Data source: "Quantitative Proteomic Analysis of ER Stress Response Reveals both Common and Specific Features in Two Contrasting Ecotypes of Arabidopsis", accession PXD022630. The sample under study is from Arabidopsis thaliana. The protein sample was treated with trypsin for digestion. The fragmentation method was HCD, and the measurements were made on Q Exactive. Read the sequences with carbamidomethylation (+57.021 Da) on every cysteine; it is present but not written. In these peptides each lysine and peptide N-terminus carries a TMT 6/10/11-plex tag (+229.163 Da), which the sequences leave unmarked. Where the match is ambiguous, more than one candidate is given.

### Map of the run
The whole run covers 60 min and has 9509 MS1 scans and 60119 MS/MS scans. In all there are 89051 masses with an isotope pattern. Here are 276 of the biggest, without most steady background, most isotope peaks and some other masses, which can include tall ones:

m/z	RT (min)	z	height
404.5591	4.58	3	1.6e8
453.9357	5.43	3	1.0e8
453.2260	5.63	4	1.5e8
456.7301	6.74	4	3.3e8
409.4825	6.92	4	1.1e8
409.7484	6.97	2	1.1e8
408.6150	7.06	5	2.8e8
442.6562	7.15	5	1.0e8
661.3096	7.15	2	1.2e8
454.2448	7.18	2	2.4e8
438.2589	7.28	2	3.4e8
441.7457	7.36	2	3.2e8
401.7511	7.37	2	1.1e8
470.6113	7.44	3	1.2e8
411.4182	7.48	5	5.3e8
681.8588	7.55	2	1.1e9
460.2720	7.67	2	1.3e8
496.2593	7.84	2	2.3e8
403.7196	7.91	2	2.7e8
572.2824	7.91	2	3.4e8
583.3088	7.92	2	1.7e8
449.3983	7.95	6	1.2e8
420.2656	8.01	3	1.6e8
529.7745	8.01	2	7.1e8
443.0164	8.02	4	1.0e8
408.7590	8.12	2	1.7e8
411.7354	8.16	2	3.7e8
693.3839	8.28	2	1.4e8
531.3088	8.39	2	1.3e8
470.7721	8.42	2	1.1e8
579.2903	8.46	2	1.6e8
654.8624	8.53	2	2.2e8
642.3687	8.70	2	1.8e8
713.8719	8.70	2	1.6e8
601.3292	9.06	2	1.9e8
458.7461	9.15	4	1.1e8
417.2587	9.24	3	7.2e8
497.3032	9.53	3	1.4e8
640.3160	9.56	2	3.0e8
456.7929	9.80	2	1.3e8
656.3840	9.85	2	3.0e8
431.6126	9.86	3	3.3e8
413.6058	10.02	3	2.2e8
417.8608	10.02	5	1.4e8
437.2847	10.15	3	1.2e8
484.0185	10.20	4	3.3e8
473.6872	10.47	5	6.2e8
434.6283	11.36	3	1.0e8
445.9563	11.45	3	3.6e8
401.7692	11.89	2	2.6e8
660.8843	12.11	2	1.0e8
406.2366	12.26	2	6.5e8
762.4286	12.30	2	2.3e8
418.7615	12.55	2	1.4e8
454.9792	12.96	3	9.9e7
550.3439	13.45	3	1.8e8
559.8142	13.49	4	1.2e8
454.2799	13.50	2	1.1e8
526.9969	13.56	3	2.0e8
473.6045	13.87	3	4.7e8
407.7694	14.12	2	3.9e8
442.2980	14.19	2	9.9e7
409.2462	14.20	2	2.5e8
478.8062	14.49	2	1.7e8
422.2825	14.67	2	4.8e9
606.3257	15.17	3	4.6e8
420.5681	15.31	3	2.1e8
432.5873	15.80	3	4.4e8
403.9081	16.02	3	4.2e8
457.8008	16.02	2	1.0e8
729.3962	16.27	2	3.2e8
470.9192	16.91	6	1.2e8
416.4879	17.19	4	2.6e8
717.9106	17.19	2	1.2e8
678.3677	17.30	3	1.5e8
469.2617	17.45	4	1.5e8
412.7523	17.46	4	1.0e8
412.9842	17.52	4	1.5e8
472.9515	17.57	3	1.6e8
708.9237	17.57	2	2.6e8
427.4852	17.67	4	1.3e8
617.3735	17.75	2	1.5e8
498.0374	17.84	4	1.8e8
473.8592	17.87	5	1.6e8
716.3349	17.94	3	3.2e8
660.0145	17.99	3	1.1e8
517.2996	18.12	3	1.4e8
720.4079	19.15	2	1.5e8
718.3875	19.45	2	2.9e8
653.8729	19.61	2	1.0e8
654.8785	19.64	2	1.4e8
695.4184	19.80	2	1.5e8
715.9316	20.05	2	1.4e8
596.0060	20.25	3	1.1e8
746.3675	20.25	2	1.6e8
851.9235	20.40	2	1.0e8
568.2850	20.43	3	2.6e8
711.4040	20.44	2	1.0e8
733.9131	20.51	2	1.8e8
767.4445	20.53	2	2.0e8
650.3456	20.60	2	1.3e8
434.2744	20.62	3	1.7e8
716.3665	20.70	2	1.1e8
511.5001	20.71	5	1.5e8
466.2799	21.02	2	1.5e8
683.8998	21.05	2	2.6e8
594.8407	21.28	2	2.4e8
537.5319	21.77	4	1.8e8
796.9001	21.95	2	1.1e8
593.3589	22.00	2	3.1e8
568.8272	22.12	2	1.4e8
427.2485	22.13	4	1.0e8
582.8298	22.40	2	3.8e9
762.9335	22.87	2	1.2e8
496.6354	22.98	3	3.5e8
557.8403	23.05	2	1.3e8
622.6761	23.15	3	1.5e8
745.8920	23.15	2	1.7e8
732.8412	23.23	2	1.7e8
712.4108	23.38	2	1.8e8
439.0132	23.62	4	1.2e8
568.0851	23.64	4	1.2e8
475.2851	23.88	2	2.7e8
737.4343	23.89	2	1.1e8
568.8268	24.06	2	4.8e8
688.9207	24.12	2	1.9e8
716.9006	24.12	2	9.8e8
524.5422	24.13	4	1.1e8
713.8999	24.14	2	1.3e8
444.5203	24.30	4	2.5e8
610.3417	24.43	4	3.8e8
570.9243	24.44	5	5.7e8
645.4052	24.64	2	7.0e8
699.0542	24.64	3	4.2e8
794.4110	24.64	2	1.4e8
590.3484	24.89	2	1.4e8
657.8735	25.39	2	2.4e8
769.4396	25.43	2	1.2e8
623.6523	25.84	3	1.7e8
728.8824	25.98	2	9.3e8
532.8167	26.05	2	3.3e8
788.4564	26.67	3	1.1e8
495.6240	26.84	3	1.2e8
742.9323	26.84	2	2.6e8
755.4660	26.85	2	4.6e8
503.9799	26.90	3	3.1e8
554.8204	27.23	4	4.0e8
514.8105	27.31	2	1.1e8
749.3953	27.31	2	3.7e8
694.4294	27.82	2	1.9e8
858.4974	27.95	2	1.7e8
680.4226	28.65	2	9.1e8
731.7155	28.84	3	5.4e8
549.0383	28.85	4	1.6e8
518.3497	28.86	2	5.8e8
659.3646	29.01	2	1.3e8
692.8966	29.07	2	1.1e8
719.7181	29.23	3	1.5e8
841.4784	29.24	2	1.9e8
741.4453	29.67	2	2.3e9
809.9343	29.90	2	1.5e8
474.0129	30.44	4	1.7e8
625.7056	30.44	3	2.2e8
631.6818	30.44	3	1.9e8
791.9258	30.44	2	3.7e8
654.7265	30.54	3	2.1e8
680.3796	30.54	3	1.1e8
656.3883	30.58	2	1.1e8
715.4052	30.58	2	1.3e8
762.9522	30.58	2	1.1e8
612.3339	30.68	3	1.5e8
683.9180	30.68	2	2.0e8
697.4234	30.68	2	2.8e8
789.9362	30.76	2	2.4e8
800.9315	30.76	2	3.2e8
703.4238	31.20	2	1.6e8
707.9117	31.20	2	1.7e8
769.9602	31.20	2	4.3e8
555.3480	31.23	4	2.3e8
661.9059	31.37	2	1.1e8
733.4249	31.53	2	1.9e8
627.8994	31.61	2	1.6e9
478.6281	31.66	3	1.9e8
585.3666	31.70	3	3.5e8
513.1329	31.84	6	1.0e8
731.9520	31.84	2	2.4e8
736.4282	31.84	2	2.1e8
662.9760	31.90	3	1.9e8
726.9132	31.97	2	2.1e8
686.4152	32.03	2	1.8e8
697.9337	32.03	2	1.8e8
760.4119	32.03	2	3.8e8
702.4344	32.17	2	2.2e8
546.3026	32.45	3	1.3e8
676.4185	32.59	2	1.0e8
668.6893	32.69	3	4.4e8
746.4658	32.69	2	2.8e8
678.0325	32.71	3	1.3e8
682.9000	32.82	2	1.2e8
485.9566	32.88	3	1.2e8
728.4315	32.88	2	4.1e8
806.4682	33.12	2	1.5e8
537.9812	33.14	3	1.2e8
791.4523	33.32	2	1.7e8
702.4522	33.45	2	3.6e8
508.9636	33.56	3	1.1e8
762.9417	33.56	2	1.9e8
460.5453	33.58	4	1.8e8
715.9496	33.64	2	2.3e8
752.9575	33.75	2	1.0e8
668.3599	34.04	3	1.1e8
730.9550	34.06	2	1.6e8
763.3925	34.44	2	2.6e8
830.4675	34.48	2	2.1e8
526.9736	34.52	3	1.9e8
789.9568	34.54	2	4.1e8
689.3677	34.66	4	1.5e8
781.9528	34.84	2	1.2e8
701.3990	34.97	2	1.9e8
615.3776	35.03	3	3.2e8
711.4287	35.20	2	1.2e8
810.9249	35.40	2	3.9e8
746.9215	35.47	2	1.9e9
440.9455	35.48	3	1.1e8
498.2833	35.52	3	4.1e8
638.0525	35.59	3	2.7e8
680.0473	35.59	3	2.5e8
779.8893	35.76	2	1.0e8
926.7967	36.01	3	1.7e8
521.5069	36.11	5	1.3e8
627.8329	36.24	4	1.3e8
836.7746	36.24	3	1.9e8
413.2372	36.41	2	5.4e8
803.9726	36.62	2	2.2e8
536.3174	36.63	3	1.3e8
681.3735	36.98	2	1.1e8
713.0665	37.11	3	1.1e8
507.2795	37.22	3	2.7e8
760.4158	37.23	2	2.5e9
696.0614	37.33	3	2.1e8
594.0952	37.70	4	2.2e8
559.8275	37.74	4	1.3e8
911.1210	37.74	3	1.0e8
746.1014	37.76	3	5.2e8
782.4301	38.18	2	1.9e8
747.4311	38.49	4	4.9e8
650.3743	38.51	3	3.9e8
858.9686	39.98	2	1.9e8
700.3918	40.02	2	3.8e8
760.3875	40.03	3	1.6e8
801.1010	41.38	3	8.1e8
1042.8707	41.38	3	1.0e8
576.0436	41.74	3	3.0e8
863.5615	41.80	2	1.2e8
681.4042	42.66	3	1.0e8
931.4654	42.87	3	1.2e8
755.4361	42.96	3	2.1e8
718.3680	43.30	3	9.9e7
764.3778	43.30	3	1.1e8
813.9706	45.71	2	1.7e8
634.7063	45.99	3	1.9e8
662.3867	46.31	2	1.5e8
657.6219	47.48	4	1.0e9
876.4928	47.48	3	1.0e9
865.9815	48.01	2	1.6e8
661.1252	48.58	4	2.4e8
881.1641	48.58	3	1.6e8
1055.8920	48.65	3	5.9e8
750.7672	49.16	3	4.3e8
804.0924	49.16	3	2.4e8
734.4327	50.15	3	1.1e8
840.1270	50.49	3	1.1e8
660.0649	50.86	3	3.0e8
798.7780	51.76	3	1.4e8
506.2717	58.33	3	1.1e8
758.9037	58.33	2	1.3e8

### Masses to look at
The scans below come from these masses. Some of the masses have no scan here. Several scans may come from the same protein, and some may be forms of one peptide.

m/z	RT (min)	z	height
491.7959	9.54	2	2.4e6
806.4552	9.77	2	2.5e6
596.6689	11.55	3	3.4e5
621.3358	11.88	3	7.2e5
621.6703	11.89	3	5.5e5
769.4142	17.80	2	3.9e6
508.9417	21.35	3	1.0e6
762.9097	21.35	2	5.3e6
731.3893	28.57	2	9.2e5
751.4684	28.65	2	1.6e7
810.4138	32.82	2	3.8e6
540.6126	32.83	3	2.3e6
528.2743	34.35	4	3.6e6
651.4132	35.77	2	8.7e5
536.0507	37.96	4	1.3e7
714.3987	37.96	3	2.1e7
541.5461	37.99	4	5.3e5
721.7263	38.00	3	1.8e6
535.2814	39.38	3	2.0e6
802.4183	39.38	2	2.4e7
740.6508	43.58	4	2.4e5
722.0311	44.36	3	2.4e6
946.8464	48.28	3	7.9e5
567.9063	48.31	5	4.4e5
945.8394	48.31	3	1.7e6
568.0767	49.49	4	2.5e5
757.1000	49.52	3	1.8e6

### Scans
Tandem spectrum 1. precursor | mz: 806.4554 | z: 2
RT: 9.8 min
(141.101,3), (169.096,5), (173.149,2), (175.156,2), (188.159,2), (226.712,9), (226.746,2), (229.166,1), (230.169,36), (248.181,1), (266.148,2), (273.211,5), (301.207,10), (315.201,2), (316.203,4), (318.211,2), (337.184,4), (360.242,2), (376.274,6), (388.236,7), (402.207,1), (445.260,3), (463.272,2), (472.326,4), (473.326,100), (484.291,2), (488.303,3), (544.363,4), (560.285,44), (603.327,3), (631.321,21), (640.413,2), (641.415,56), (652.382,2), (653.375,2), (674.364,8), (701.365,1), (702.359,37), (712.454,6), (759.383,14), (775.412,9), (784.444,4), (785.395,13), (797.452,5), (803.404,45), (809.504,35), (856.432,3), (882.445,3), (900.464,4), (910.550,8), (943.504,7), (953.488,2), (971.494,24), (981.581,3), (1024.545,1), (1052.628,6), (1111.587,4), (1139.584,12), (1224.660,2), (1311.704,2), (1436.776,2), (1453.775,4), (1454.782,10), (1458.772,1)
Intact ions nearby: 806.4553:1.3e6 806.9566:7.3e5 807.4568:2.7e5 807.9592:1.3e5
Best match: ASDGASYLELK [doubtful, 35%]
Protein: DNA-directed RNA polymerase V subunit 1 (NRPE1, Q5D869), if the peptide is right
Labelled peaks: 230.169 -> intact tag | 273.211 -> a1 | 301.207 -> b1 | 360.242 -> a2 | 376.274 -> y1 | 388.236 -> b2 | 472.326 -> y2-NH3 | 560.285 -> b4 | 603.327 -> a5 | 631.321 -> b5 | 797.452 -> p-H2O++ | 981.581 -> y6 | 1052.628 -> y7 | 1224.660 -> y9 | 1311.704 -> y10

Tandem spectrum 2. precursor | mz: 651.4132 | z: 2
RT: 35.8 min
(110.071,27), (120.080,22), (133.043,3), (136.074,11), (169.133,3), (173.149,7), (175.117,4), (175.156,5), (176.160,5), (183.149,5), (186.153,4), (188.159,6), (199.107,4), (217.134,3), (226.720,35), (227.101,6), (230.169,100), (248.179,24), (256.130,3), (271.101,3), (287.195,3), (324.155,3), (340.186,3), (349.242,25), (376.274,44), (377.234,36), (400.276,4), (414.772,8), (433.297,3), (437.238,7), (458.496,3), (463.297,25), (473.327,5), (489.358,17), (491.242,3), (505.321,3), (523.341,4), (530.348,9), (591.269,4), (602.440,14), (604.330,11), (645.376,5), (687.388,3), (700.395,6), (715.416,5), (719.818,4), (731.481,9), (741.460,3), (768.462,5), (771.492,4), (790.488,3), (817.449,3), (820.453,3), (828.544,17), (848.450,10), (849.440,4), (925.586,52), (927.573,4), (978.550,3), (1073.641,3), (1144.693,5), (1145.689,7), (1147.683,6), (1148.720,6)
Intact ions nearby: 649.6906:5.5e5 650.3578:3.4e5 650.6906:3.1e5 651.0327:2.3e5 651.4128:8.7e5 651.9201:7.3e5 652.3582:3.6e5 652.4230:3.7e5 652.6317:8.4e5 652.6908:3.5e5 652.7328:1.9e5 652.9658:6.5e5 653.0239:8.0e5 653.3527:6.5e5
Best match: FPPELLK [confident, 99%]
Protein: folate gamma-glutamyl hydrolase (AT9943_LOCUS5850, A0A7G2E3Y8) (or a close relative)
Labelled peaks: 120.080 -> imm. F | 199.107 -> internal-PE-CO | 227.101 -> internal-PE | 230.169 -> intact tag | 324.155 -> internal-PPE | 340.186 -> internal-PEL | 349.242 -> a1 | 376.274 -> y1 | 377.234 -> b1 | 414.772 -> y5++ | 437.238 -> internal-PPEL | 463.297 -> y6++ | 489.358 -> y2 | 602.440 -> y3 | 731.481 -> y4 | 828.544 -> y5 | 925.586 -> y6

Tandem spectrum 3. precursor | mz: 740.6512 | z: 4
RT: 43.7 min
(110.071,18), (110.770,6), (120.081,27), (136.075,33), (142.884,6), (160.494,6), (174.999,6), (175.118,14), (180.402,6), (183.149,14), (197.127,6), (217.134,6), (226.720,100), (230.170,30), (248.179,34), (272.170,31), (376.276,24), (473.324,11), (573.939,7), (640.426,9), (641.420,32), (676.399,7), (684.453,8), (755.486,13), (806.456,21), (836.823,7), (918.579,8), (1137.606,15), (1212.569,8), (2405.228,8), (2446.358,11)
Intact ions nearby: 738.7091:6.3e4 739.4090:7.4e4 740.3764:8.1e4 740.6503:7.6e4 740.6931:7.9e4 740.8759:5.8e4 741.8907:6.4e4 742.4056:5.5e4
Best match: none found

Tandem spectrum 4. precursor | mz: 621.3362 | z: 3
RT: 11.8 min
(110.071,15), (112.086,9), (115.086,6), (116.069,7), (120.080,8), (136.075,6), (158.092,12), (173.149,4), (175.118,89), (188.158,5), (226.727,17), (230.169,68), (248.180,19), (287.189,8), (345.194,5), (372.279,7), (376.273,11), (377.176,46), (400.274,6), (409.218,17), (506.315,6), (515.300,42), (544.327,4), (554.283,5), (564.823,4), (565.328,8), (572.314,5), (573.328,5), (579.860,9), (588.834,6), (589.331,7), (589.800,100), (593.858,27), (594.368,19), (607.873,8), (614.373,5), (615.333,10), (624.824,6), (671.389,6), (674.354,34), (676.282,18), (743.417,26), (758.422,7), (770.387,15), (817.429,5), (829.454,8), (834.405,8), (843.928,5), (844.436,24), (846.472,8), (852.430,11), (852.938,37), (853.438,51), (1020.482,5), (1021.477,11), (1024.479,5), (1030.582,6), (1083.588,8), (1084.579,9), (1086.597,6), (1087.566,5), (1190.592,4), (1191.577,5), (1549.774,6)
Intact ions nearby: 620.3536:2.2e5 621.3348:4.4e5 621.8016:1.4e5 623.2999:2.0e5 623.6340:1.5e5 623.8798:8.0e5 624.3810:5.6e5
Best match: GLDVGSAKPSDSDR [confident, 99%]
Protein: tRNA dimethylallyltransferase 9 (IPT9, Q9C5J6)
Labelled peaks: 112.086 -> imm. R-NH3 | 158.092 -> y1-NH3 | 175.118 -> y1 | 230.169 -> intact tag | 287.189 -> b1 | 372.279 -> a2 | 377.176 -> y3 | 400.274 -> b2 | 515.300 -> b3 | 593.858 -> b8++ | 594.368 -> b8++ isotope | 614.373 -> b4 | 615.333 -> p-H2O+++ | 624.824 -> y10++ | 671.389 -> b5 | 674.354 -> y11++ | 676.282 -> y6 | 743.417 -> b11++ | 758.422 -> b6 | 829.454 -> b7 | 844.436 -> b13++ | 1087.566 -> y8-NH3

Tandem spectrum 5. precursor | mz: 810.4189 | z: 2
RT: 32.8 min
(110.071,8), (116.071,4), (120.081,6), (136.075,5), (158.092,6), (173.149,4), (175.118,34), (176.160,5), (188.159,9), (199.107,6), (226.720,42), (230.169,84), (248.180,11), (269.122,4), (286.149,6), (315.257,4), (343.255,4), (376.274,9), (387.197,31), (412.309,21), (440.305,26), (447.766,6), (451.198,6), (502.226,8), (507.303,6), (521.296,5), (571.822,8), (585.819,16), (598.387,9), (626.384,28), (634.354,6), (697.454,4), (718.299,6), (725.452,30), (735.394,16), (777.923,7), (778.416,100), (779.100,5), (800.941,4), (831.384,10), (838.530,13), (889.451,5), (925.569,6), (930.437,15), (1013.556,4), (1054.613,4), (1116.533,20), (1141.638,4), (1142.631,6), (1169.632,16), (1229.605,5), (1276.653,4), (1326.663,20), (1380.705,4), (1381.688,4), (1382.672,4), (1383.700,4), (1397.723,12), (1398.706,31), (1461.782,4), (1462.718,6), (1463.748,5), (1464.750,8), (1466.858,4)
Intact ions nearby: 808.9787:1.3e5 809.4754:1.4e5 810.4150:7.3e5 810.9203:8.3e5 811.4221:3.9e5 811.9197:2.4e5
Best match: PIWVISEDM[Oxidation]ER [confident, 99%]
Protein: Chloroplastic ATP-dependent Clp protease proteolytic subunit 1 (clpP1, P56772)
Labelled peaks: 158.092 -> y1-NH3 | 175.118 -> y1 | 230.169 -> intact tag | 286.149 -> y2-H2O | 387.197 -> y3-CH4SO | 412.309 -> a2 | 440.305 -> b2 | 451.198 -> y3 | 502.226 -> y4-CH4SO | 598.387 -> a3 | 626.384 -> b3 | 697.454 -> a4 | 718.299 -> y6-CH4SO | 725.452 -> b4 | 778.416 -> p-CH4SO++ | 831.384 -> y7-CH4SO | 838.530 -> b5 | 925.569 -> b6 | 930.437 -> y8-CH4SO | 1054.613 -> b7 | 1116.533 -> y9-CH4SO | 1141.638 -> a8 | 1169.632 -> b8 | 1229.605 -> y10-CH4SO

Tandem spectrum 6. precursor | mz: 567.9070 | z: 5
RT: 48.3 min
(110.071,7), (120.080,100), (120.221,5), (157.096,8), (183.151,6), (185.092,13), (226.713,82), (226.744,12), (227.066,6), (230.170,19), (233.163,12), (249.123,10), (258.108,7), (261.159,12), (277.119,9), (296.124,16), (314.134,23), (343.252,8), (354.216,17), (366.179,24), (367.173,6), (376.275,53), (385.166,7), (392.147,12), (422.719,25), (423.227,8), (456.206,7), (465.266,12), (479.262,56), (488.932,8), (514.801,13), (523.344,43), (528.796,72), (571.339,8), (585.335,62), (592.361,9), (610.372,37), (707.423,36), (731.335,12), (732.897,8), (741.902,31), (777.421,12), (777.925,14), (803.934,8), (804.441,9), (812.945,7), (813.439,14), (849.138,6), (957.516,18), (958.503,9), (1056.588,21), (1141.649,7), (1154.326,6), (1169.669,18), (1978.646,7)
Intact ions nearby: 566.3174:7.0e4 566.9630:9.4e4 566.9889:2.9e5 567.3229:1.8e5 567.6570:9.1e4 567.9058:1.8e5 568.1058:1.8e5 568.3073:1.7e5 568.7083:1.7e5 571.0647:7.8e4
Best match: RDDDLLVLPTDAALFEDPSFK [confident, 99%]
Protein: L-ascorbate peroxidase T, chloroplastic (APXT, Q42593)
Labelled peaks: 120.080 -> imm. F | 157.096 -> internal-PS-CO | 185.092 -> internal-PS | 230.170 -> intact tag | 233.163 -> internal-LF-CO | 249.123 -> internal-FE-CO | 258.108 -> internal-DAA | 261.159 -> internal-LF | 277.119 -> internal-FE | 296.124 -> internal-PTD-H2O | 314.134 -> internal-PTD | 354.216 -> y4++ | 366.179 -> b4++ | 376.275 -> y1 | 385.166 -> internal-PTDA | 392.147 -> internal-FED | 422.719 -> b5++ | 423.227 -> b5++ isotope | 456.206 -> internal-PTDAA | 479.262 -> b6++ | 523.344 -> y2 | 528.796 -> b7++ | 585.335 -> b8++ | 592.361 -> y3-H2O | 610.372 -> y3 | 707.423 -> y4 | 732.897 -> b11-H2O++ | 741.902 -> b11++ | 777.421 -> b12++ | 777.925 -> b12++ isotope | 803.934 -> b13-H2O++ | 804.441 -> y5-H2O | 812.945 -> b13++ | 813.439 -> b13++ isotope | 957.516 -> b6 | 1056.588 -> b7 | 1169.669 -> b8

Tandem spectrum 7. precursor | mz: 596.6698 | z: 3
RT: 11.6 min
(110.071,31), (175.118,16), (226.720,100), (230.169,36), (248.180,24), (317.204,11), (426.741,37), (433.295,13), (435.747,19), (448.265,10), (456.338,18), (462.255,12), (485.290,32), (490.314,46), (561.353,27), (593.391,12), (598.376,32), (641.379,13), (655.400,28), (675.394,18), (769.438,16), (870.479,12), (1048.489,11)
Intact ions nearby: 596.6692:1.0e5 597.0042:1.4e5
Best match: SPAIGNTAATNAGGK [confident, 99%]
Protein: folate gamma-glutamyl hydrolase (AT9943_LOCUS5850, A0A7G2E3Y8)
Labelled peaks: 230.169 -> intact tag | 317.204 -> b1 | 433.295 -> y2 | 485.290 -> b3 | 490.314 -> y3 | 561.353 -> y4 | 598.376 -> b4 | 655.400 -> b5 | 675.394 -> y5 | 769.438 -> b6 | 870.479 -> b7

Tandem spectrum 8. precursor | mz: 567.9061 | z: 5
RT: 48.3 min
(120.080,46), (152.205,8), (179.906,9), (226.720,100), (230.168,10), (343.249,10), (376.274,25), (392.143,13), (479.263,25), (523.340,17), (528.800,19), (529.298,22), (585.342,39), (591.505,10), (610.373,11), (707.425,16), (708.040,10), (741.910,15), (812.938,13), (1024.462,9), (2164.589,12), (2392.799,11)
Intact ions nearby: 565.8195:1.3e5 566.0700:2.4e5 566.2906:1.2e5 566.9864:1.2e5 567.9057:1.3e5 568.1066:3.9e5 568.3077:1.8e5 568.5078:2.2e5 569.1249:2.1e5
The same precursor as scan 6 and at about the same time. Shared peaks include that scan's b7++, b8++, b11++, b13++, y1, y2, y3 and y4.
Best match: RDDDLLVLPTDAALFEDPSFK [fairly confident, 90%]
Protein: L-ascorbate peroxidase T, chloroplastic (APXT, Q42593)
Labelled peaks: 120.080 -> imm. F | 230.168 -> intact tag | 376.274 -> y1 | 392.143 -> internal-FED | 479.263 -> b6++ | 523.340 -> y2 | 528.800 -> b7++ | 529.298 -> b7++ isotope | 585.342 -> b8++ | 610.373 -> y3 | 707.425 -> y4 | 741.910 -> b11++ | 812.938 -> b13++

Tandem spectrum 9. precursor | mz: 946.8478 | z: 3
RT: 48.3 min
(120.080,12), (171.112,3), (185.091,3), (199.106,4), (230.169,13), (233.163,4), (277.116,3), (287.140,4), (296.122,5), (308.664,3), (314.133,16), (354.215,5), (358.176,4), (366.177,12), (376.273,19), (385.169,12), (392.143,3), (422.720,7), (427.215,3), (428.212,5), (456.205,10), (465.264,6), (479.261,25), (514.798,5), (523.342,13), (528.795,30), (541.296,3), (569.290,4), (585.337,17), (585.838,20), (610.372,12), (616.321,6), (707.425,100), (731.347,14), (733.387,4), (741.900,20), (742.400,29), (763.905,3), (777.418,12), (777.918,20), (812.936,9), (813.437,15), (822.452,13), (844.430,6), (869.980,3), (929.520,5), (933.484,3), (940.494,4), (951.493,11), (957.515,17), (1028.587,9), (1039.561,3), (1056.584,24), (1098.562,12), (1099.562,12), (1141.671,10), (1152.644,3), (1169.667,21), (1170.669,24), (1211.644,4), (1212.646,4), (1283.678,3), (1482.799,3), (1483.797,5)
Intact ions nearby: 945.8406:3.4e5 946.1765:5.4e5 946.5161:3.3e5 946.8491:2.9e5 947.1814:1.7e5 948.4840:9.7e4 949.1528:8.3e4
Best match: RDDDLLVLPTDAALFEDPSFK picked at isotope +3 [confident, 99%]
Protein: L-ascorbate peroxidase T, chloroplastic (APXT, Q42593)
Labelled peaks: 120.080 -> imm. F | 171.112 -> internal-PT-CO | 185.091 -> internal-PS | 199.106 -> internal-PT | 230.169 -> intact tag | 277.116 -> internal-FE | 296.122 -> internal-PTD-H2O | 308.664 -> b3++ | 314.133 -> internal-PTD | 354.215 -> y4++ | 366.177 -> b4++ | 376.273 -> y1 | 385.169 -> internal-PTDA | 392.143 -> internal-FED | 422.720 -> b5++ | 427.215 -> internal-LPTD | 456.205 -> internal-PTDAA | 479.261 -> b6++ | 523.342 -> y2 | 528.795 -> b7++ | 569.290 -> internal-PTDAAL | 585.337 -> b8++ | 585.838 -> b8++ isotope | 610.372 -> y3 | 616.321 -> b3 | 707.425 -> y4 | 731.347 -> b4 | 733.387 -> b11-NH3++ | 741.900 -> b11++ | 742.400 -> b11++ isotope | 777.418 -> b12++ | 777.918 -> b12++ isotope | 812.936 -> b13++ | 813.437 -> b13++ isotope | 822.452 -> y5 | 844.430 -> b5 | 929.520 -> a6 | 933.484 -> y6-H2O | 940.494 -> b6-NH3 | 951.493 -> y6 | 957.515 -> b6 | 1028.587 -> a7 | 1039.561 -> b7-NH3 | 1056.584 -> b7 | 1098.562 -> y7 | 1099.562 -> y7 isotope | 1141.671 -> a8 | 1152.644 -> b8-NH3 | 1169.667 -> b8 | 1170.669 -> b8 isotope | 1211.644 -> y8 | 1212.646 -> y8 isotope | 1482.799 -> b11 | 1483.797 -> b11 isotope

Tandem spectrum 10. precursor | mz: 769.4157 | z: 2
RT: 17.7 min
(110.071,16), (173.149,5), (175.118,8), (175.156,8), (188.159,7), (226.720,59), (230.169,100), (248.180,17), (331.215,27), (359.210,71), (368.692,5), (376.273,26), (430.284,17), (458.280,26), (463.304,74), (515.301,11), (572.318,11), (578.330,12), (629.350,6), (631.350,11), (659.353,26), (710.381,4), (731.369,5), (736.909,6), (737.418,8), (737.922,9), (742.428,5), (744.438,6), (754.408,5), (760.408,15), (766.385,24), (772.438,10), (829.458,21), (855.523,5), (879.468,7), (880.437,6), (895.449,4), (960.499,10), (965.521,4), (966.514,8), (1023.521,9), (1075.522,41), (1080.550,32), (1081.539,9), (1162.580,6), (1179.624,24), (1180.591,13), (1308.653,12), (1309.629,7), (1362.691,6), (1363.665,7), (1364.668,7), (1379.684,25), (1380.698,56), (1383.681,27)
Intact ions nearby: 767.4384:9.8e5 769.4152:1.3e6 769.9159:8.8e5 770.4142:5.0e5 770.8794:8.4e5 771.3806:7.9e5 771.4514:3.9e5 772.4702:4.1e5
Best match: EVGGSLGMDSK [confident, 99%]
Protein: AT5g47860/MCA23_20 (MCA23.20, Q9FIJ5)
Labelled peaks: 230.169 -> intact tag | 331.215 -> a1 | 359.210 -> b1 | 376.273 -> y1 | 430.284 -> a2 | 458.280 -> b2 | 463.304 -> y2 | 515.301 -> b3 | 572.318 -> b4 | 578.330 -> y3 | 631.350 -> a5 | 659.353 -> b5 | 744.438 -> a6 | 760.408 -> p-H2O++ | 766.385 -> y5 | 772.438 -> b6 | 829.458 -> b7 | 879.468 -> y6 | 960.499 -> b8 | 966.514 -> y7 | 1023.521 -> y8 | 1075.522 -> b9 | 1080.550 -> y9 | 1081.539 -> y9 isotope | 1179.624 -> y10

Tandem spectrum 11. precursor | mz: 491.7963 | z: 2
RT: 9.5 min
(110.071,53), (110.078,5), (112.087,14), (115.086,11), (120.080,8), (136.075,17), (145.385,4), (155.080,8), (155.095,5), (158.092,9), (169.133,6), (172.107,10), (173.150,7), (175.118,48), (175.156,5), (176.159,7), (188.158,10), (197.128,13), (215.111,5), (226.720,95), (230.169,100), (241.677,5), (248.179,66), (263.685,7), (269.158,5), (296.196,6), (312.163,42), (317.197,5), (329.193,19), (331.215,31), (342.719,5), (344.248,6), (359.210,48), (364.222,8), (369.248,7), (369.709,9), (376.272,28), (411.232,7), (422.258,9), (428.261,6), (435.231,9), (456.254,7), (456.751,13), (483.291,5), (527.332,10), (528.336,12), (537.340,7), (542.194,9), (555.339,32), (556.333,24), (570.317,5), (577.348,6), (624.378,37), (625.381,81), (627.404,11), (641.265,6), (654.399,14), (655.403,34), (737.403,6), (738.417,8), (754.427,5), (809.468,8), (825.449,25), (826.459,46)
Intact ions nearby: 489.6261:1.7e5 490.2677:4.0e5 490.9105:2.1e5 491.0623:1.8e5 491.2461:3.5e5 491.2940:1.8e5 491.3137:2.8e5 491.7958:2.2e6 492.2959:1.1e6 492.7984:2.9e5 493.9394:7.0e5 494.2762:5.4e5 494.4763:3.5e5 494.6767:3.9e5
Best match: EPVVPGR [fairly confident, 90%]
Protein: T3F20.1 protein (T3F20.1, Q9LPI3)
Labelled peaks: 112.087 -> imm. R-NH3 | 158.092 -> y1-NH3 | 175.118 -> y1 | 215.111 -> y2-NH3 | 230.169 -> intact tag | 296.196 -> internal-PVV | 312.163 -> y3-NH3 | 329.193 -> y3 | 331.215 -> a1 | 359.210 -> b1 | 411.232 -> y4-NH3 | 428.261 -> y4 | 456.254 -> b2 | 483.291 -> p-NH3++ | 527.332 -> y5 | 555.339 -> b3 | 556.333 -> b3 isotope | 624.378 -> y6 | 654.399 -> b4

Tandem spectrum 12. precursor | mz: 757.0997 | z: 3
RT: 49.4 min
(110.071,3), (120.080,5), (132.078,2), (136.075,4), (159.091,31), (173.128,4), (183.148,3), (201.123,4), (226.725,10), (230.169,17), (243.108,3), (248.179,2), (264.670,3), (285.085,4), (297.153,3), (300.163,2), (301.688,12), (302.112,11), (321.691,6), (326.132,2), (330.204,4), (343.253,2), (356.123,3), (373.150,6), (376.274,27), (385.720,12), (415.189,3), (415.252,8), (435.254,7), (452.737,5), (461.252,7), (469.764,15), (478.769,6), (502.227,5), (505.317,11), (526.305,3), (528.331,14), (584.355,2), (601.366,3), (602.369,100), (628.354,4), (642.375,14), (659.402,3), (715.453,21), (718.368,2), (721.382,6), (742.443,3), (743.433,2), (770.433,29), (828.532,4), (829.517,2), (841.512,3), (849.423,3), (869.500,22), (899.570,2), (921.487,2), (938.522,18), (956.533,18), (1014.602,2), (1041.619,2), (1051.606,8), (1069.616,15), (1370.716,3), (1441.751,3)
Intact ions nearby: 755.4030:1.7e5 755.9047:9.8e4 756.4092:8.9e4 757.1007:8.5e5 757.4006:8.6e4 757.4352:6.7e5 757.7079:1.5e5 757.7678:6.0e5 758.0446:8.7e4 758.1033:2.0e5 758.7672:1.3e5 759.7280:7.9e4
Best match: NALNQVSLWDAIIPEK [confident, 99%]
Protein: Signal peptidase complex subunit 3B (At5g27430, Q53YF3)
Labelled peaks: 159.091 -> imm. W | 173.128 -> internal-SL-CO | 201.123 -> internal-SL | 230.169 -> intact tag | 243.108 -> internal-NQ | 301.688 -> y3++ | 302.112 -> internal-WD | 373.150 -> internal-WDA | 376.274 -> y1 | 415.252 -> b2 | 502.227 -> internal-SLWD | 505.317 -> y2 | 528.331 -> b3 | 584.355 -> y3-H2O | 602.369 -> y3 | 642.375 -> b4 | 715.453 -> y4 | 742.443 -> a5 | 770.433 -> b5 | 828.532 -> y5 | 841.512 -> a6 | 869.500 -> b6 | 899.570 -> y6 | 938.522 -> b7-H2O | 956.533 -> b7 | 1014.602 -> y7 | 1041.619 -> a8 | 1051.606 -> b8-H2O | 1069.616 -> b8 | 1370.716 -> b10 | 1441.751 -> b11

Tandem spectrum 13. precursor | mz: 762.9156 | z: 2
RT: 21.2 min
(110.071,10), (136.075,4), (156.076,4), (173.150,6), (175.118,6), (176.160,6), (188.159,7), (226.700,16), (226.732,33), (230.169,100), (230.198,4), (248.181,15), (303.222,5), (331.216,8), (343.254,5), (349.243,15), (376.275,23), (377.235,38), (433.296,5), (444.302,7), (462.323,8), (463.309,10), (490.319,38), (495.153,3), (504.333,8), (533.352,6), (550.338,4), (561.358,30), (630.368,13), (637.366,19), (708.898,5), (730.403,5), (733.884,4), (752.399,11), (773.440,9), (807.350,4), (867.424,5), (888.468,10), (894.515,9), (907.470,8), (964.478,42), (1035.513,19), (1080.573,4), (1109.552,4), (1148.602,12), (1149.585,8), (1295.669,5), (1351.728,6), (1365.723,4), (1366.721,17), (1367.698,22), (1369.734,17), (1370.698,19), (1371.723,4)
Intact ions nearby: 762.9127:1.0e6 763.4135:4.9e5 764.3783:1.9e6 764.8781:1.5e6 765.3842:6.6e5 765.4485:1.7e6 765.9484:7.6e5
Best match: FLAPDDSSSK [confident, 99%]
Protein: Probable pectate lyase 22 (At5g63180, Q93Z25)
Labelled peaks: 230.169 -> intact tag | 349.243 -> a1 | 376.275 -> y1 | 377.235 -> b1 | 462.323 -> a2 | 463.309 -> y2 | 490.319 -> b2 | 550.338 -> y3 | 561.358 -> b3 | 637.366 -> y4 | 752.399 -> y5 | 773.440 -> b5 | 867.424 -> y6 | 888.468 -> b6 | 964.478 -> y7 | 1035.513 -> y8 | 1148.602 -> y9

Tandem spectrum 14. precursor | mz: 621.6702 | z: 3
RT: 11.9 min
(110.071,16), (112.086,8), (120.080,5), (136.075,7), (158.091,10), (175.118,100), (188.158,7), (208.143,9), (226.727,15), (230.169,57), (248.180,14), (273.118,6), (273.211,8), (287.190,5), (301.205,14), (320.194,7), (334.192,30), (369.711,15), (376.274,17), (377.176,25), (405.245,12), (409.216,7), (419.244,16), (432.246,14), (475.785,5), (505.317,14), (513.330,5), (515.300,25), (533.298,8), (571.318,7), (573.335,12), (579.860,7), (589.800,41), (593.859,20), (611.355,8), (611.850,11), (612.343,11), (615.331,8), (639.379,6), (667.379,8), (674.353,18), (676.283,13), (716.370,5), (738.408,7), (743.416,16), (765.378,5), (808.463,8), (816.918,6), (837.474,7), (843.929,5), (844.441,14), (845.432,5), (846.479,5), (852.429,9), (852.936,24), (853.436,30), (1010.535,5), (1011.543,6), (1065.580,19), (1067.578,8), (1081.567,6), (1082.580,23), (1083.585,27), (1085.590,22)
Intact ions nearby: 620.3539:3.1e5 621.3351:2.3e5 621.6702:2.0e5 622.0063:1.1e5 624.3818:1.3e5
Best match: GLDVGSAKPSDSDR picked at isotope +1 [leaning, 75%]
Protein: tRNA dimethylallyltransferase 9 (IPT9, Q9C5J6), if the peptide is right
Labelled peaks: 112.086 -> imm. R-NH3 | 158.091 -> y1-NH3 | 175.118 -> y1 | 230.169 -> intact tag | 273.118 -> y2-NH3 | 287.190 -> b1 | 377.176 -> y3 | 515.300 -> b3 | 593.859 -> b8++ | 615.331 -> p-H2O+++ | 674.353 -> y11++ | 676.283 -> y6 | 743.416 -> b11++ | 844.441 -> b13++

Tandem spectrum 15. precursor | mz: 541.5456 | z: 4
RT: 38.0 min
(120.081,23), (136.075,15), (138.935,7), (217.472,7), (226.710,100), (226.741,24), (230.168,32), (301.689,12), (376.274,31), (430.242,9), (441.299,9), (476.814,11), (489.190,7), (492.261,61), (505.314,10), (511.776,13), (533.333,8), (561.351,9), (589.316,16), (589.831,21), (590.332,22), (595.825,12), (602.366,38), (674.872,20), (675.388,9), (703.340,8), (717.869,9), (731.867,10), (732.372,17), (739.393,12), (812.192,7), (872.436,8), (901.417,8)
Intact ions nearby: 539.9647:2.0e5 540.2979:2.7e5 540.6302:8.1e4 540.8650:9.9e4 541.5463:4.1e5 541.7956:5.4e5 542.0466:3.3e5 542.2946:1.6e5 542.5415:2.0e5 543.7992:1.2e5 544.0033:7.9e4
Best match: FDPPEGIVIENVPEK and a sodium ion in place of a proton (+21.982 Da), position not fixed by the fragments [fairly confident, 90%]
Protein: L-ascorbate peroxidase T, chloroplastic (APXT, Q42593)
Labelled peaks: 120.081 -> imm. F | 230.168 -> intact tag | 301.689 -> y3++ | 376.274 -> y1 | 492.261 -> b2 | 505.314 -> y2 | 589.316 -> b3 | 589.831 -> y8++ | 590.332 -> y8++ isotope | 602.366 -> y3 | 674.872 -> y10++ | 739.393 -> y11++ | 872.436 -> b6

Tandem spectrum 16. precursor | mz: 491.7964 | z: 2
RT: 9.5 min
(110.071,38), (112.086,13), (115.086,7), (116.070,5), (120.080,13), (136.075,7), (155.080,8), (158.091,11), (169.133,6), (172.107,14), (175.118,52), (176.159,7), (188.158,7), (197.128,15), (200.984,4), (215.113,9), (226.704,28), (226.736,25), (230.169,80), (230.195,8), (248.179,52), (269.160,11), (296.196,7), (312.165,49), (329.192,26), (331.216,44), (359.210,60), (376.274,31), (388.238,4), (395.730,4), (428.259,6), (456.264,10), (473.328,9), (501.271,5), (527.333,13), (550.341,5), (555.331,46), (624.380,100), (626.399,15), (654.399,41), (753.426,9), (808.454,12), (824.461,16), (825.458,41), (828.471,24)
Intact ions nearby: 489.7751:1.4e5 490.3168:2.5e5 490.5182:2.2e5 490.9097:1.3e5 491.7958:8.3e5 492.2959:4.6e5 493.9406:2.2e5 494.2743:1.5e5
The same precursor as scan 11 and at about the same time. Shared peaks include scan 11's b2, b3, b4, y1, y3, y4, y5 and y6.
Best match: EPVVPGR [fairly confident, 90%]
Protein: T3F20.1 protein (T3F20.1, Q9LPI3)
Labelled peaks: 112.086 -> imm. R-NH3 | 155.080 -> internal-PG | 158.091 -> y1-NH3 | 169.133 -> internal-PV-CO | 175.118 -> y1 | 197.128 -> internal-PV | 215.113 -> y2-NH3 | 230.169 -> intact tag | 296.196 -> internal-PVV | 312.165 -> y3-NH3 | 329.192 -> y3 | 331.216 -> a1 | 359.210 -> b1 | 428.259 -> y4 | 456.264 -> b2 | 527.333 -> y5 | 555.331 -> b3 | 624.380 -> y6 | 626.399 -> a4 | 654.399 -> b4

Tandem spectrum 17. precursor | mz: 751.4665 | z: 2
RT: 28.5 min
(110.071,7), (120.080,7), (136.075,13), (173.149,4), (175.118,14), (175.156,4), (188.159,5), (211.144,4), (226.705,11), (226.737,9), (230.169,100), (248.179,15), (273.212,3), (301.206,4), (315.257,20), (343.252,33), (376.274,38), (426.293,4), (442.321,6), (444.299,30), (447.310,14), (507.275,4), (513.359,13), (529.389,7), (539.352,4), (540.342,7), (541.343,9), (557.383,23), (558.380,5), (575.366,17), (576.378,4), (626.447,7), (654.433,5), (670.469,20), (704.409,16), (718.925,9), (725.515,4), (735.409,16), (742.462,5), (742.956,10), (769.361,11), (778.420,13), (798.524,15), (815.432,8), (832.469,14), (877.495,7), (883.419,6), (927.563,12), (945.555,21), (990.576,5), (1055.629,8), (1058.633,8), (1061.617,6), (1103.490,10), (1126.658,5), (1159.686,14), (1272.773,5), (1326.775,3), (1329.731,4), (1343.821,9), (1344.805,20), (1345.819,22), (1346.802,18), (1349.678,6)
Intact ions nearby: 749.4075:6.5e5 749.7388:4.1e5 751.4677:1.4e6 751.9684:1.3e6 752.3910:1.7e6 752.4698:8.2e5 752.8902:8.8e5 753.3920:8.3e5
Best match: ITLLGQDGVK [leaning, 75%] or ITLLQGDGVK [doubtful, 5%]
These differ by one swap of neighbours.
Protein: hypothetical protein (AT9943_LOCUS2240, A0A7G2DTB7), if the peptide is right
Labelled peaks (top candidate): 230.169 -> intact tag | 315.257 -> a1 | 343.252 -> b1 | 376.274 -> y1 | 426.293 -> b2-H2O | 444.299 -> b2 | 529.389 -> a3 | 557.383 -> b3 | 558.380 -> b3 isotope | 670.469 -> b4 | 742.462 -> p-H2O++ | 742.956 -> p-NH3++ | 815.432 -> y6-NH3 | 832.469 -> y6 | 945.555 -> y7 | 1058.633 -> y8 | 1126.658 -> b9 | 1159.686 -> y9
Probable co-eluting peptide: GGYFDNYGIIR/2 at m/z 752.39, with 175.118 -> y1 | 507.275 -> b3 | 735.409 -> y6 | 769.361 -> b5 | 883.419 -> b6 | 1103.490 -> b8

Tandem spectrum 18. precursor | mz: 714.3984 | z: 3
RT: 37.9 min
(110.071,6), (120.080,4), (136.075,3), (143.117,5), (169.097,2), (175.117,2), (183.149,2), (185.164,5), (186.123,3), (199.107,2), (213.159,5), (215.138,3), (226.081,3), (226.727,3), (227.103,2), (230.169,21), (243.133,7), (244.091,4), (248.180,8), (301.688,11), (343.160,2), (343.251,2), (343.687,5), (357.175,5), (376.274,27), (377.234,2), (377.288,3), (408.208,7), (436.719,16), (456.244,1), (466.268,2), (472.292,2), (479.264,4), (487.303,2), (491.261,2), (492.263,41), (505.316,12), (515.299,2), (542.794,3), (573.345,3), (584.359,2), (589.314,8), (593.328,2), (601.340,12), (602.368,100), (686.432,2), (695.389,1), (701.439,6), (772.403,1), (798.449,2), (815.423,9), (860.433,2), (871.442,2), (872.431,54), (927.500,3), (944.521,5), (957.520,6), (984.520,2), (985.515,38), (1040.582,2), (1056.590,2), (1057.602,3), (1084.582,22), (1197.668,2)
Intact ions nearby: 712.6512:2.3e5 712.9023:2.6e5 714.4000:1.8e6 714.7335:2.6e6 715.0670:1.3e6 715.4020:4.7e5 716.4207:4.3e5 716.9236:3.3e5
Compared with scan 15, the neutral mass is about 21.98 Da lighter. Shared peaks include scan 15's b2, b3, b6, y1, y2, y3 and y3++.
Best match: FDPPEGIVIENVPEK [confident, 99%]
Protein: L-ascorbate peroxidase T, chloroplastic (APXT, Q42593)
Labelled peaks: 120.080 -> imm. F | 185.164 -> internal-IV-CO | 199.107 -> internal-PE-CO | 213.159 -> internal-IV | 215.138 -> internal-IE-CO | 226.081 -> internal-EN-H2O | 227.103 -> internal-PE | 230.169 -> intact tag | 243.133 -> internal-IE | 244.091 -> internal-EN | 301.688 -> y3++ | 343.160 -> internal-ENV | 357.175 -> internal-IEN | 376.274 -> y1 | 377.234 -> b1 | 456.244 -> internal-VIEN | 487.303 -> y2-H2O | 492.263 -> b2 | 505.316 -> y2 | 584.359 -> y3-H2O | 589.314 -> b3 | 593.328 -> internal-PPEGIV | 602.368 -> y3 | 701.439 -> y4 | 798.449 -> y5-NH3 | 872.431 -> b6 | 927.500 -> y6-NH3 | 944.521 -> y6 | 957.520 -> a7 | 985.515 -> b7 | 1040.582 -> y7-NH3 | 1056.590 -> a8 | 1057.602 -> y7 | 1084.582 -> b8 | 1197.668 -> b9

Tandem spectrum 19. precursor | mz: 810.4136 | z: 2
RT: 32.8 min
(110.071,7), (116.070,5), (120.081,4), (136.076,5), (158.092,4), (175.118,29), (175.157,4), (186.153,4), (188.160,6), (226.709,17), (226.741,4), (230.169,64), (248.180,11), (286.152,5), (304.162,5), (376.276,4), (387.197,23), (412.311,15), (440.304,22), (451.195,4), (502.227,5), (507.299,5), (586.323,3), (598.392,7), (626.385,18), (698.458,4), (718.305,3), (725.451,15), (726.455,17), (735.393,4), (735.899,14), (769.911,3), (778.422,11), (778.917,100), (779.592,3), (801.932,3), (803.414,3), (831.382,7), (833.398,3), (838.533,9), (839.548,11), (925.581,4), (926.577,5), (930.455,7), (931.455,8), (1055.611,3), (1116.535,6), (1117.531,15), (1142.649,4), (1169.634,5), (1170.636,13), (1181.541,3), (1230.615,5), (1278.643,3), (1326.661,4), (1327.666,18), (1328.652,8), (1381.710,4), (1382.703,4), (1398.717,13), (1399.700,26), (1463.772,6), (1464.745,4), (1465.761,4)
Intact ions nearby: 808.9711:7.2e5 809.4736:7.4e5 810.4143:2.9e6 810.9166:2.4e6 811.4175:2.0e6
Same precursor as scan 5 and at about the same time. Shared peaks include that scan's b2, b3, b4, b5, b8, y1 and y3.
Best match: PIWVISEDM[Oxidation]ER [confident, 99%]
Protein: Chloroplastic ATP-dependent Clp protease proteolytic subunit 1 (clpP1, P56772)
Labelled peaks: 158.092 -> y1-NH3 | 175.118 -> y1 | 230.169 -> intact tag | 286.152 -> y2-H2O | 304.162 -> y2 | 387.197 -> y3-CH4SO | 412.311 -> a2 | 440.304 -> b2 | 451.195 -> y3 | 502.227 -> y4-CH4SO | 598.392 -> a3 | 626.385 -> b3 | 718.305 -> y6-CH4SO | 725.451 -> b4 | 778.422 -> p-CH4SO++ | 831.382 -> y7-CH4SO | 838.533 -> b5 | 930.455 -> y8-CH4SO | 931.455 -> y8-CH4SO isotope | 1116.535 -> y9-CH4SO | 1169.634 -> b8 | 1381.710 -> b10-CH4SO | 1382.703 -> b10-CH4SO isotope

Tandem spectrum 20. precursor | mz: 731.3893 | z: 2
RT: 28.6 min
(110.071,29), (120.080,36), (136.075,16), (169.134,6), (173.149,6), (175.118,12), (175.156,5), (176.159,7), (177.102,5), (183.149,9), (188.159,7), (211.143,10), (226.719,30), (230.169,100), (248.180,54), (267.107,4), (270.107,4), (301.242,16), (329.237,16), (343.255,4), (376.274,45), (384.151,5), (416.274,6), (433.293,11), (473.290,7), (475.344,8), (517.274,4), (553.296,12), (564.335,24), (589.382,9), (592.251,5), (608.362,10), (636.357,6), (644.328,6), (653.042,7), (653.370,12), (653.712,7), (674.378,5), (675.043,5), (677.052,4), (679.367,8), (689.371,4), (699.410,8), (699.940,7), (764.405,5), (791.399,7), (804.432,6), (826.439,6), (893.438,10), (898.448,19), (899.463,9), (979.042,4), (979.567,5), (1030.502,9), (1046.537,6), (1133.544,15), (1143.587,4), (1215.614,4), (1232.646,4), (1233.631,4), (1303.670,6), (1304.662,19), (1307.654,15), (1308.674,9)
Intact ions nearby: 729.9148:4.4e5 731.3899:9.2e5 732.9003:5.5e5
Best match: VSGYFDMGK [confident, 99%]
Protein: Regulator of chromosome condensation (RCC1) family protein (C24_LOCUS21845, A0A5S9Y3Q2)
Labelled peaks: 120.080 -> imm. F | 136.075 -> imm. Y | 230.169 -> intact tag | 301.242 -> a1 | 329.237 -> b1 | 376.274 -> y1 | 416.274 -> b2 | 433.293 -> y2 | 473.290 -> b3 | 564.335 -> y3 | 608.362 -> a4 | 636.357 -> b4 | 679.367 -> y4 | 826.439 -> y5 | 898.448 -> b6 | 899.463 -> b6 isotope | 1046.537 -> y7 | 1133.544 -> y8

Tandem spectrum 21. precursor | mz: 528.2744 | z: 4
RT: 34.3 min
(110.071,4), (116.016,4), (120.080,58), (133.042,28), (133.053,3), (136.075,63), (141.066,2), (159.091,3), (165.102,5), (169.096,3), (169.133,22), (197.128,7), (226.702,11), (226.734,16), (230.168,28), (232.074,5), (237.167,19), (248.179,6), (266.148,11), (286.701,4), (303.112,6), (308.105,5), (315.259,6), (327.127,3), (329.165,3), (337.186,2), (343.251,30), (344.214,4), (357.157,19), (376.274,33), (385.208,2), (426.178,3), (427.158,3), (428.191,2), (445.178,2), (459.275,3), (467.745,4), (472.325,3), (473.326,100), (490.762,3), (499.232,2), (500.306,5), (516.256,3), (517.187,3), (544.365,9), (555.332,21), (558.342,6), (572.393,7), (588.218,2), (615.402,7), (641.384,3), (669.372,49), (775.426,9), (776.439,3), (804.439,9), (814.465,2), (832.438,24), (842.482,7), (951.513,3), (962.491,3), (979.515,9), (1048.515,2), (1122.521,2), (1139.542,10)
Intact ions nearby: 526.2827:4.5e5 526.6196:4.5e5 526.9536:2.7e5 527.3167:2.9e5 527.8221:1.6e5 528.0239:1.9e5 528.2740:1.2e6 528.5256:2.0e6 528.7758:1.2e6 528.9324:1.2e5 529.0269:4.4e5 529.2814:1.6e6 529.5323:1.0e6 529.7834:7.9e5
Best match: LPDNYFCPVCAAPK [confident, 99%]
Protein: hypothetical protein (AT9943_LOCUS21853, A0A7G2FHA0)
Labelled peaks: 120.080 -> imm. F | 133.042 -> imm. C(cam) | 136.075 -> imm. Y | 169.096 -> internal-AP | 169.133 -> internal-PV-CO | 197.128 -> internal-PV | 230.168 -> intact tag | 232.074 -> internal-CA | 237.167 -> y2++ | 303.112 -> internal-CAA | 308.105 -> internal-FC | 315.259 -> a1 | 327.127 -> internal-PDN | 343.251 -> b1 | 357.157 -> internal-CPV | 376.274 -> y1 | 428.191 -> internal-PVCA | 473.326 -> y2 | 499.232 -> internal-PVCAA | 517.187 -> internal-CPVC | 544.365 -> y3 | 555.332 -> b3 | 615.402 -> y4 | 641.384 -> a4 | 669.372 -> b4 | 775.426 -> y5 | 776.439 -> y5 isotope | 804.439 -> a5 | 832.438 -> b5 | 951.513 -> a6 | 962.491 -> b6-NH3 | 979.515 -> b6 | 1122.521 -> b7-NH3 | 1139.542 -> b7

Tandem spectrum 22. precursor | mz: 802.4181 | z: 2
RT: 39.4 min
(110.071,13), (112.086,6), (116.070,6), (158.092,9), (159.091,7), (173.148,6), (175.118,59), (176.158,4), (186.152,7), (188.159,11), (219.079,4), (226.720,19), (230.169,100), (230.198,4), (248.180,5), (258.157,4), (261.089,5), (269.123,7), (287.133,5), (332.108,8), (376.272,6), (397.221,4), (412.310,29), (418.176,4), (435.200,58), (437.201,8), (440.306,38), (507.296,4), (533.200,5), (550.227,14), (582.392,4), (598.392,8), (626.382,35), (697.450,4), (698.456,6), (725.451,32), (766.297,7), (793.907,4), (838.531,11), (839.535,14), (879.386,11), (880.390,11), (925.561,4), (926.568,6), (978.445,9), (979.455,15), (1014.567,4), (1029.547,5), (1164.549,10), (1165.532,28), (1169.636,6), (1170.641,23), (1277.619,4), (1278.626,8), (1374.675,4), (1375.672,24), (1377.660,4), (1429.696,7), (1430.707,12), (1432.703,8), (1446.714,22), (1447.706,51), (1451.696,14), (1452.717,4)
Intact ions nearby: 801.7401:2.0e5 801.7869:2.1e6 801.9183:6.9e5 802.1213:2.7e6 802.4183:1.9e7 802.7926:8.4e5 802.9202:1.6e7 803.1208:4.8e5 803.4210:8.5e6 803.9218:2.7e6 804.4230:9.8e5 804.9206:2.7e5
Against scan 19, this peptide measures about 15.99 Da lighter. The peaks in common include scan 19's b2, b3, b4, b5, b8 and y1. Shifted by that mass: scan 19's y3 to 435.200.
Best match: PIWVISEDMER [confident, 99%]
Protein: Chloroplastic ATP-dependent Clp protease proteolytic subunit 1 (clpP1, P56772)
Labelled peaks: 112.086 -> imm. R-NH3 | 158.092 -> y1-NH3 | 159.091 -> imm. W | 175.118 -> y1 | 230.169 -> intact tag | 261.089 -> internal-ME | 287.133 -> y2-NH3 | 332.108 -> internal-SED | 412.310 -> a2 | 418.176 -> y3-NH3 | 435.200 -> y3 | 440.306 -> b2 | 533.200 -> y4-NH3 | 550.227 -> y4 | 598.392 -> a3 | 626.382 -> b3 | 697.450 -> a4 | 725.451 -> b4 | 766.297 -> y6 | 793.907 -> p-NH3++ | 838.531 -> b5 | 879.386 -> y7 | 880.390 -> y7 isotope | 925.561 -> b6 | 978.445 -> y8 | 1164.549 -> y9 | 1169.636 -> b8 | 1277.619 -> y10 | 1429.696 -> b10

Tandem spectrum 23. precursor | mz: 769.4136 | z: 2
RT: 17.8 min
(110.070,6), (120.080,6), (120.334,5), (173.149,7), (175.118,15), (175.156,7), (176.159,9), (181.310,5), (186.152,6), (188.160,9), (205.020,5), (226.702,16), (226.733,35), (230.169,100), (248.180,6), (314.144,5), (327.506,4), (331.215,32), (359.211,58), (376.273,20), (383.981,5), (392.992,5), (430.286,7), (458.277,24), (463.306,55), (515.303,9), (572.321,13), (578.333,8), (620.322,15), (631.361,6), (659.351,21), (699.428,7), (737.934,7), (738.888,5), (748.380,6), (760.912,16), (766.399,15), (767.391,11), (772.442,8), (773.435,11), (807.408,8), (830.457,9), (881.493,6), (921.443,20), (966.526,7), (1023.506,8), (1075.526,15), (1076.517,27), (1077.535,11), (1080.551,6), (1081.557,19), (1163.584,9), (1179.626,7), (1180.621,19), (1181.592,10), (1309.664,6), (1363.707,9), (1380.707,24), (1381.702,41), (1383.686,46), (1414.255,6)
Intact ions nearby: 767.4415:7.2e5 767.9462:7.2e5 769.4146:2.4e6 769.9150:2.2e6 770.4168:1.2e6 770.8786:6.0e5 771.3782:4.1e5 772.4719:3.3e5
Same precursor as scan 10 and at about the same time. The peaks in common include that scan's b9, y1, y2, y3, y5, y7, y9 and y10.
Best match: EVGGSLGMDSK [confident, 99%]
Protein: AT5g47860/MCA23_20 (MCA23.20, Q9FIJ5)
Labelled peaks: 230.169 -> intact tag | 331.215 -> a1 | 359.211 -> b1 | 376.273 -> y1 | 430.286 -> a2 | 458.277 -> b2 | 463.306 -> y2 | 515.303 -> b3 | 572.321 -> b4 | 578.333 -> y3 | 631.361 -> a5 | 659.351 -> b5 | 748.380 -> y5-H2O | 760.912 -> p-NH3++ | 766.399 -> y5 | 767.391 -> y5 isotope | 772.442 -> b6 | 966.526 -> y7 | 1075.526 -> b9 | 1080.551 -> y9 | 1179.626 -> y10

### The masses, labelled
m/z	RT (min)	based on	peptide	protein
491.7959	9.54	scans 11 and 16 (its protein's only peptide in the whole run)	EPVVPGR	T3F20.1 (rests on one peptide)
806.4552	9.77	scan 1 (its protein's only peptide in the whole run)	ASDGASYLELK (only a guess)	NRPE1, if the peptide is right (rests on one peptide)
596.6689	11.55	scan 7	SPAIGNTAATNAGGK	folate gamma-glutamyl hydrolase (A0A7G2E3Y8)
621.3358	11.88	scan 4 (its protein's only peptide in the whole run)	GLDVGSAKPSDSDR	IPT9 (rests on one peptide)
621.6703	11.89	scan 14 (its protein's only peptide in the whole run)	GLDVGSAKPSDSDR picked at isotope +1 (uncertain)	IPT9, if the peptide is right (rests on one peptide)
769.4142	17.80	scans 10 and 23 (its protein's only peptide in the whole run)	EVGGSLGMDSK	MCA23.20 (rests on one peptide)
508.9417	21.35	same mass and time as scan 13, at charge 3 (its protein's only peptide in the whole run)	FLAPDDSSSK	At5g63180 (rests on one peptide)
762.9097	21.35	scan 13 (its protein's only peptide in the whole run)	FLAPDDSSSK	At5g63180 (rests on one peptide)
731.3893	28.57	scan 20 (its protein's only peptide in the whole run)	VSGYFDMGK	Regulator of chromosome condensation (RCC1) family protein (A0A5S9Y3Q2) (rests on one peptide)
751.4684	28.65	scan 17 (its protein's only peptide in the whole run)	ITLLGQDGVK (uncertain)	hypothetical protein (A0A7G2DTB7), if the peptide is right (rests on one peptide)
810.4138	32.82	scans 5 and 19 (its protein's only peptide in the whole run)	PIWVISEDM[Oxidation]ER	clpP1 (rests on one peptide)
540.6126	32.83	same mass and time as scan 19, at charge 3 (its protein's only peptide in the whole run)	PIWVISEDM[Oxidation]ER	clpP1 (rests on one peptide)
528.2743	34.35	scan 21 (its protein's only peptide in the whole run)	LPDNYFCPVCAAPK	hypothetical protein (A0A7G2FHA0) (rests on one peptide)
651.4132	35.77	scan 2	FPPELLK	folate gamma-glutamyl hydrolase (A0A7G2E3Y8) (or a close relative)
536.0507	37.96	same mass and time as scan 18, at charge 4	FDPPEGIVIENVPEK	APXT
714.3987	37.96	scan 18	FDPPEGIVIENVPEK	APXT
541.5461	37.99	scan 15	FDPPEGIVIENVPEK and a sodium ion in place of a proton (+21.982 Da), position not fixed by the fragments	APXT
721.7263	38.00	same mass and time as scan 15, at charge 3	FDPPEGIVIENVPEK + a sodium ion in place of a proton (+21.982 Da) (site open)	APXT
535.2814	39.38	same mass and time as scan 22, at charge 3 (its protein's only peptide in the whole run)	PIWVISEDMER	clpP1 (rests on one peptide)
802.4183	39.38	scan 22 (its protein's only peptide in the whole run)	PIWVISEDMER	clpP1 (rests on one peptide)
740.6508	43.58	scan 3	no label	-
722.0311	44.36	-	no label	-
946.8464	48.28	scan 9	RDDDLLVLPTDAALFEDPSFK picked at isotope +3	APXT
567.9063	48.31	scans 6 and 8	RDDDLLVLPTDAALFEDPSFK	APXT
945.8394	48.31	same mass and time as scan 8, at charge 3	RDDDLLVLPTDAALFEDPSFK	APXT
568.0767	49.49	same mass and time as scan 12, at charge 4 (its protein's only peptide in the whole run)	NALNQVSLWDAIIPEK	At5g27430 (rests on one peptide)
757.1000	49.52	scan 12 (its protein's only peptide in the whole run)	NALNQVSLWDAIIPEK	At5g27430 (rests on one peptide)

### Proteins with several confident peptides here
- Scans 2 and 7: 2 peptides of folate gamma-glutamyl hydrolase (AT9943_LOCUS5850, A0A7G2E3Y8). These scans cover residues 471-485 and 712-718 of its 859 residues. 1 of the peptides could also come from a close relative.
- Scans 6, 8, 9, 15 and 18: 2 peptides of L-ascorbate peroxidase T, chloroplastic (APXT, Q42593). These scans cover residues 292-312 and 343-357 of its 426 residues.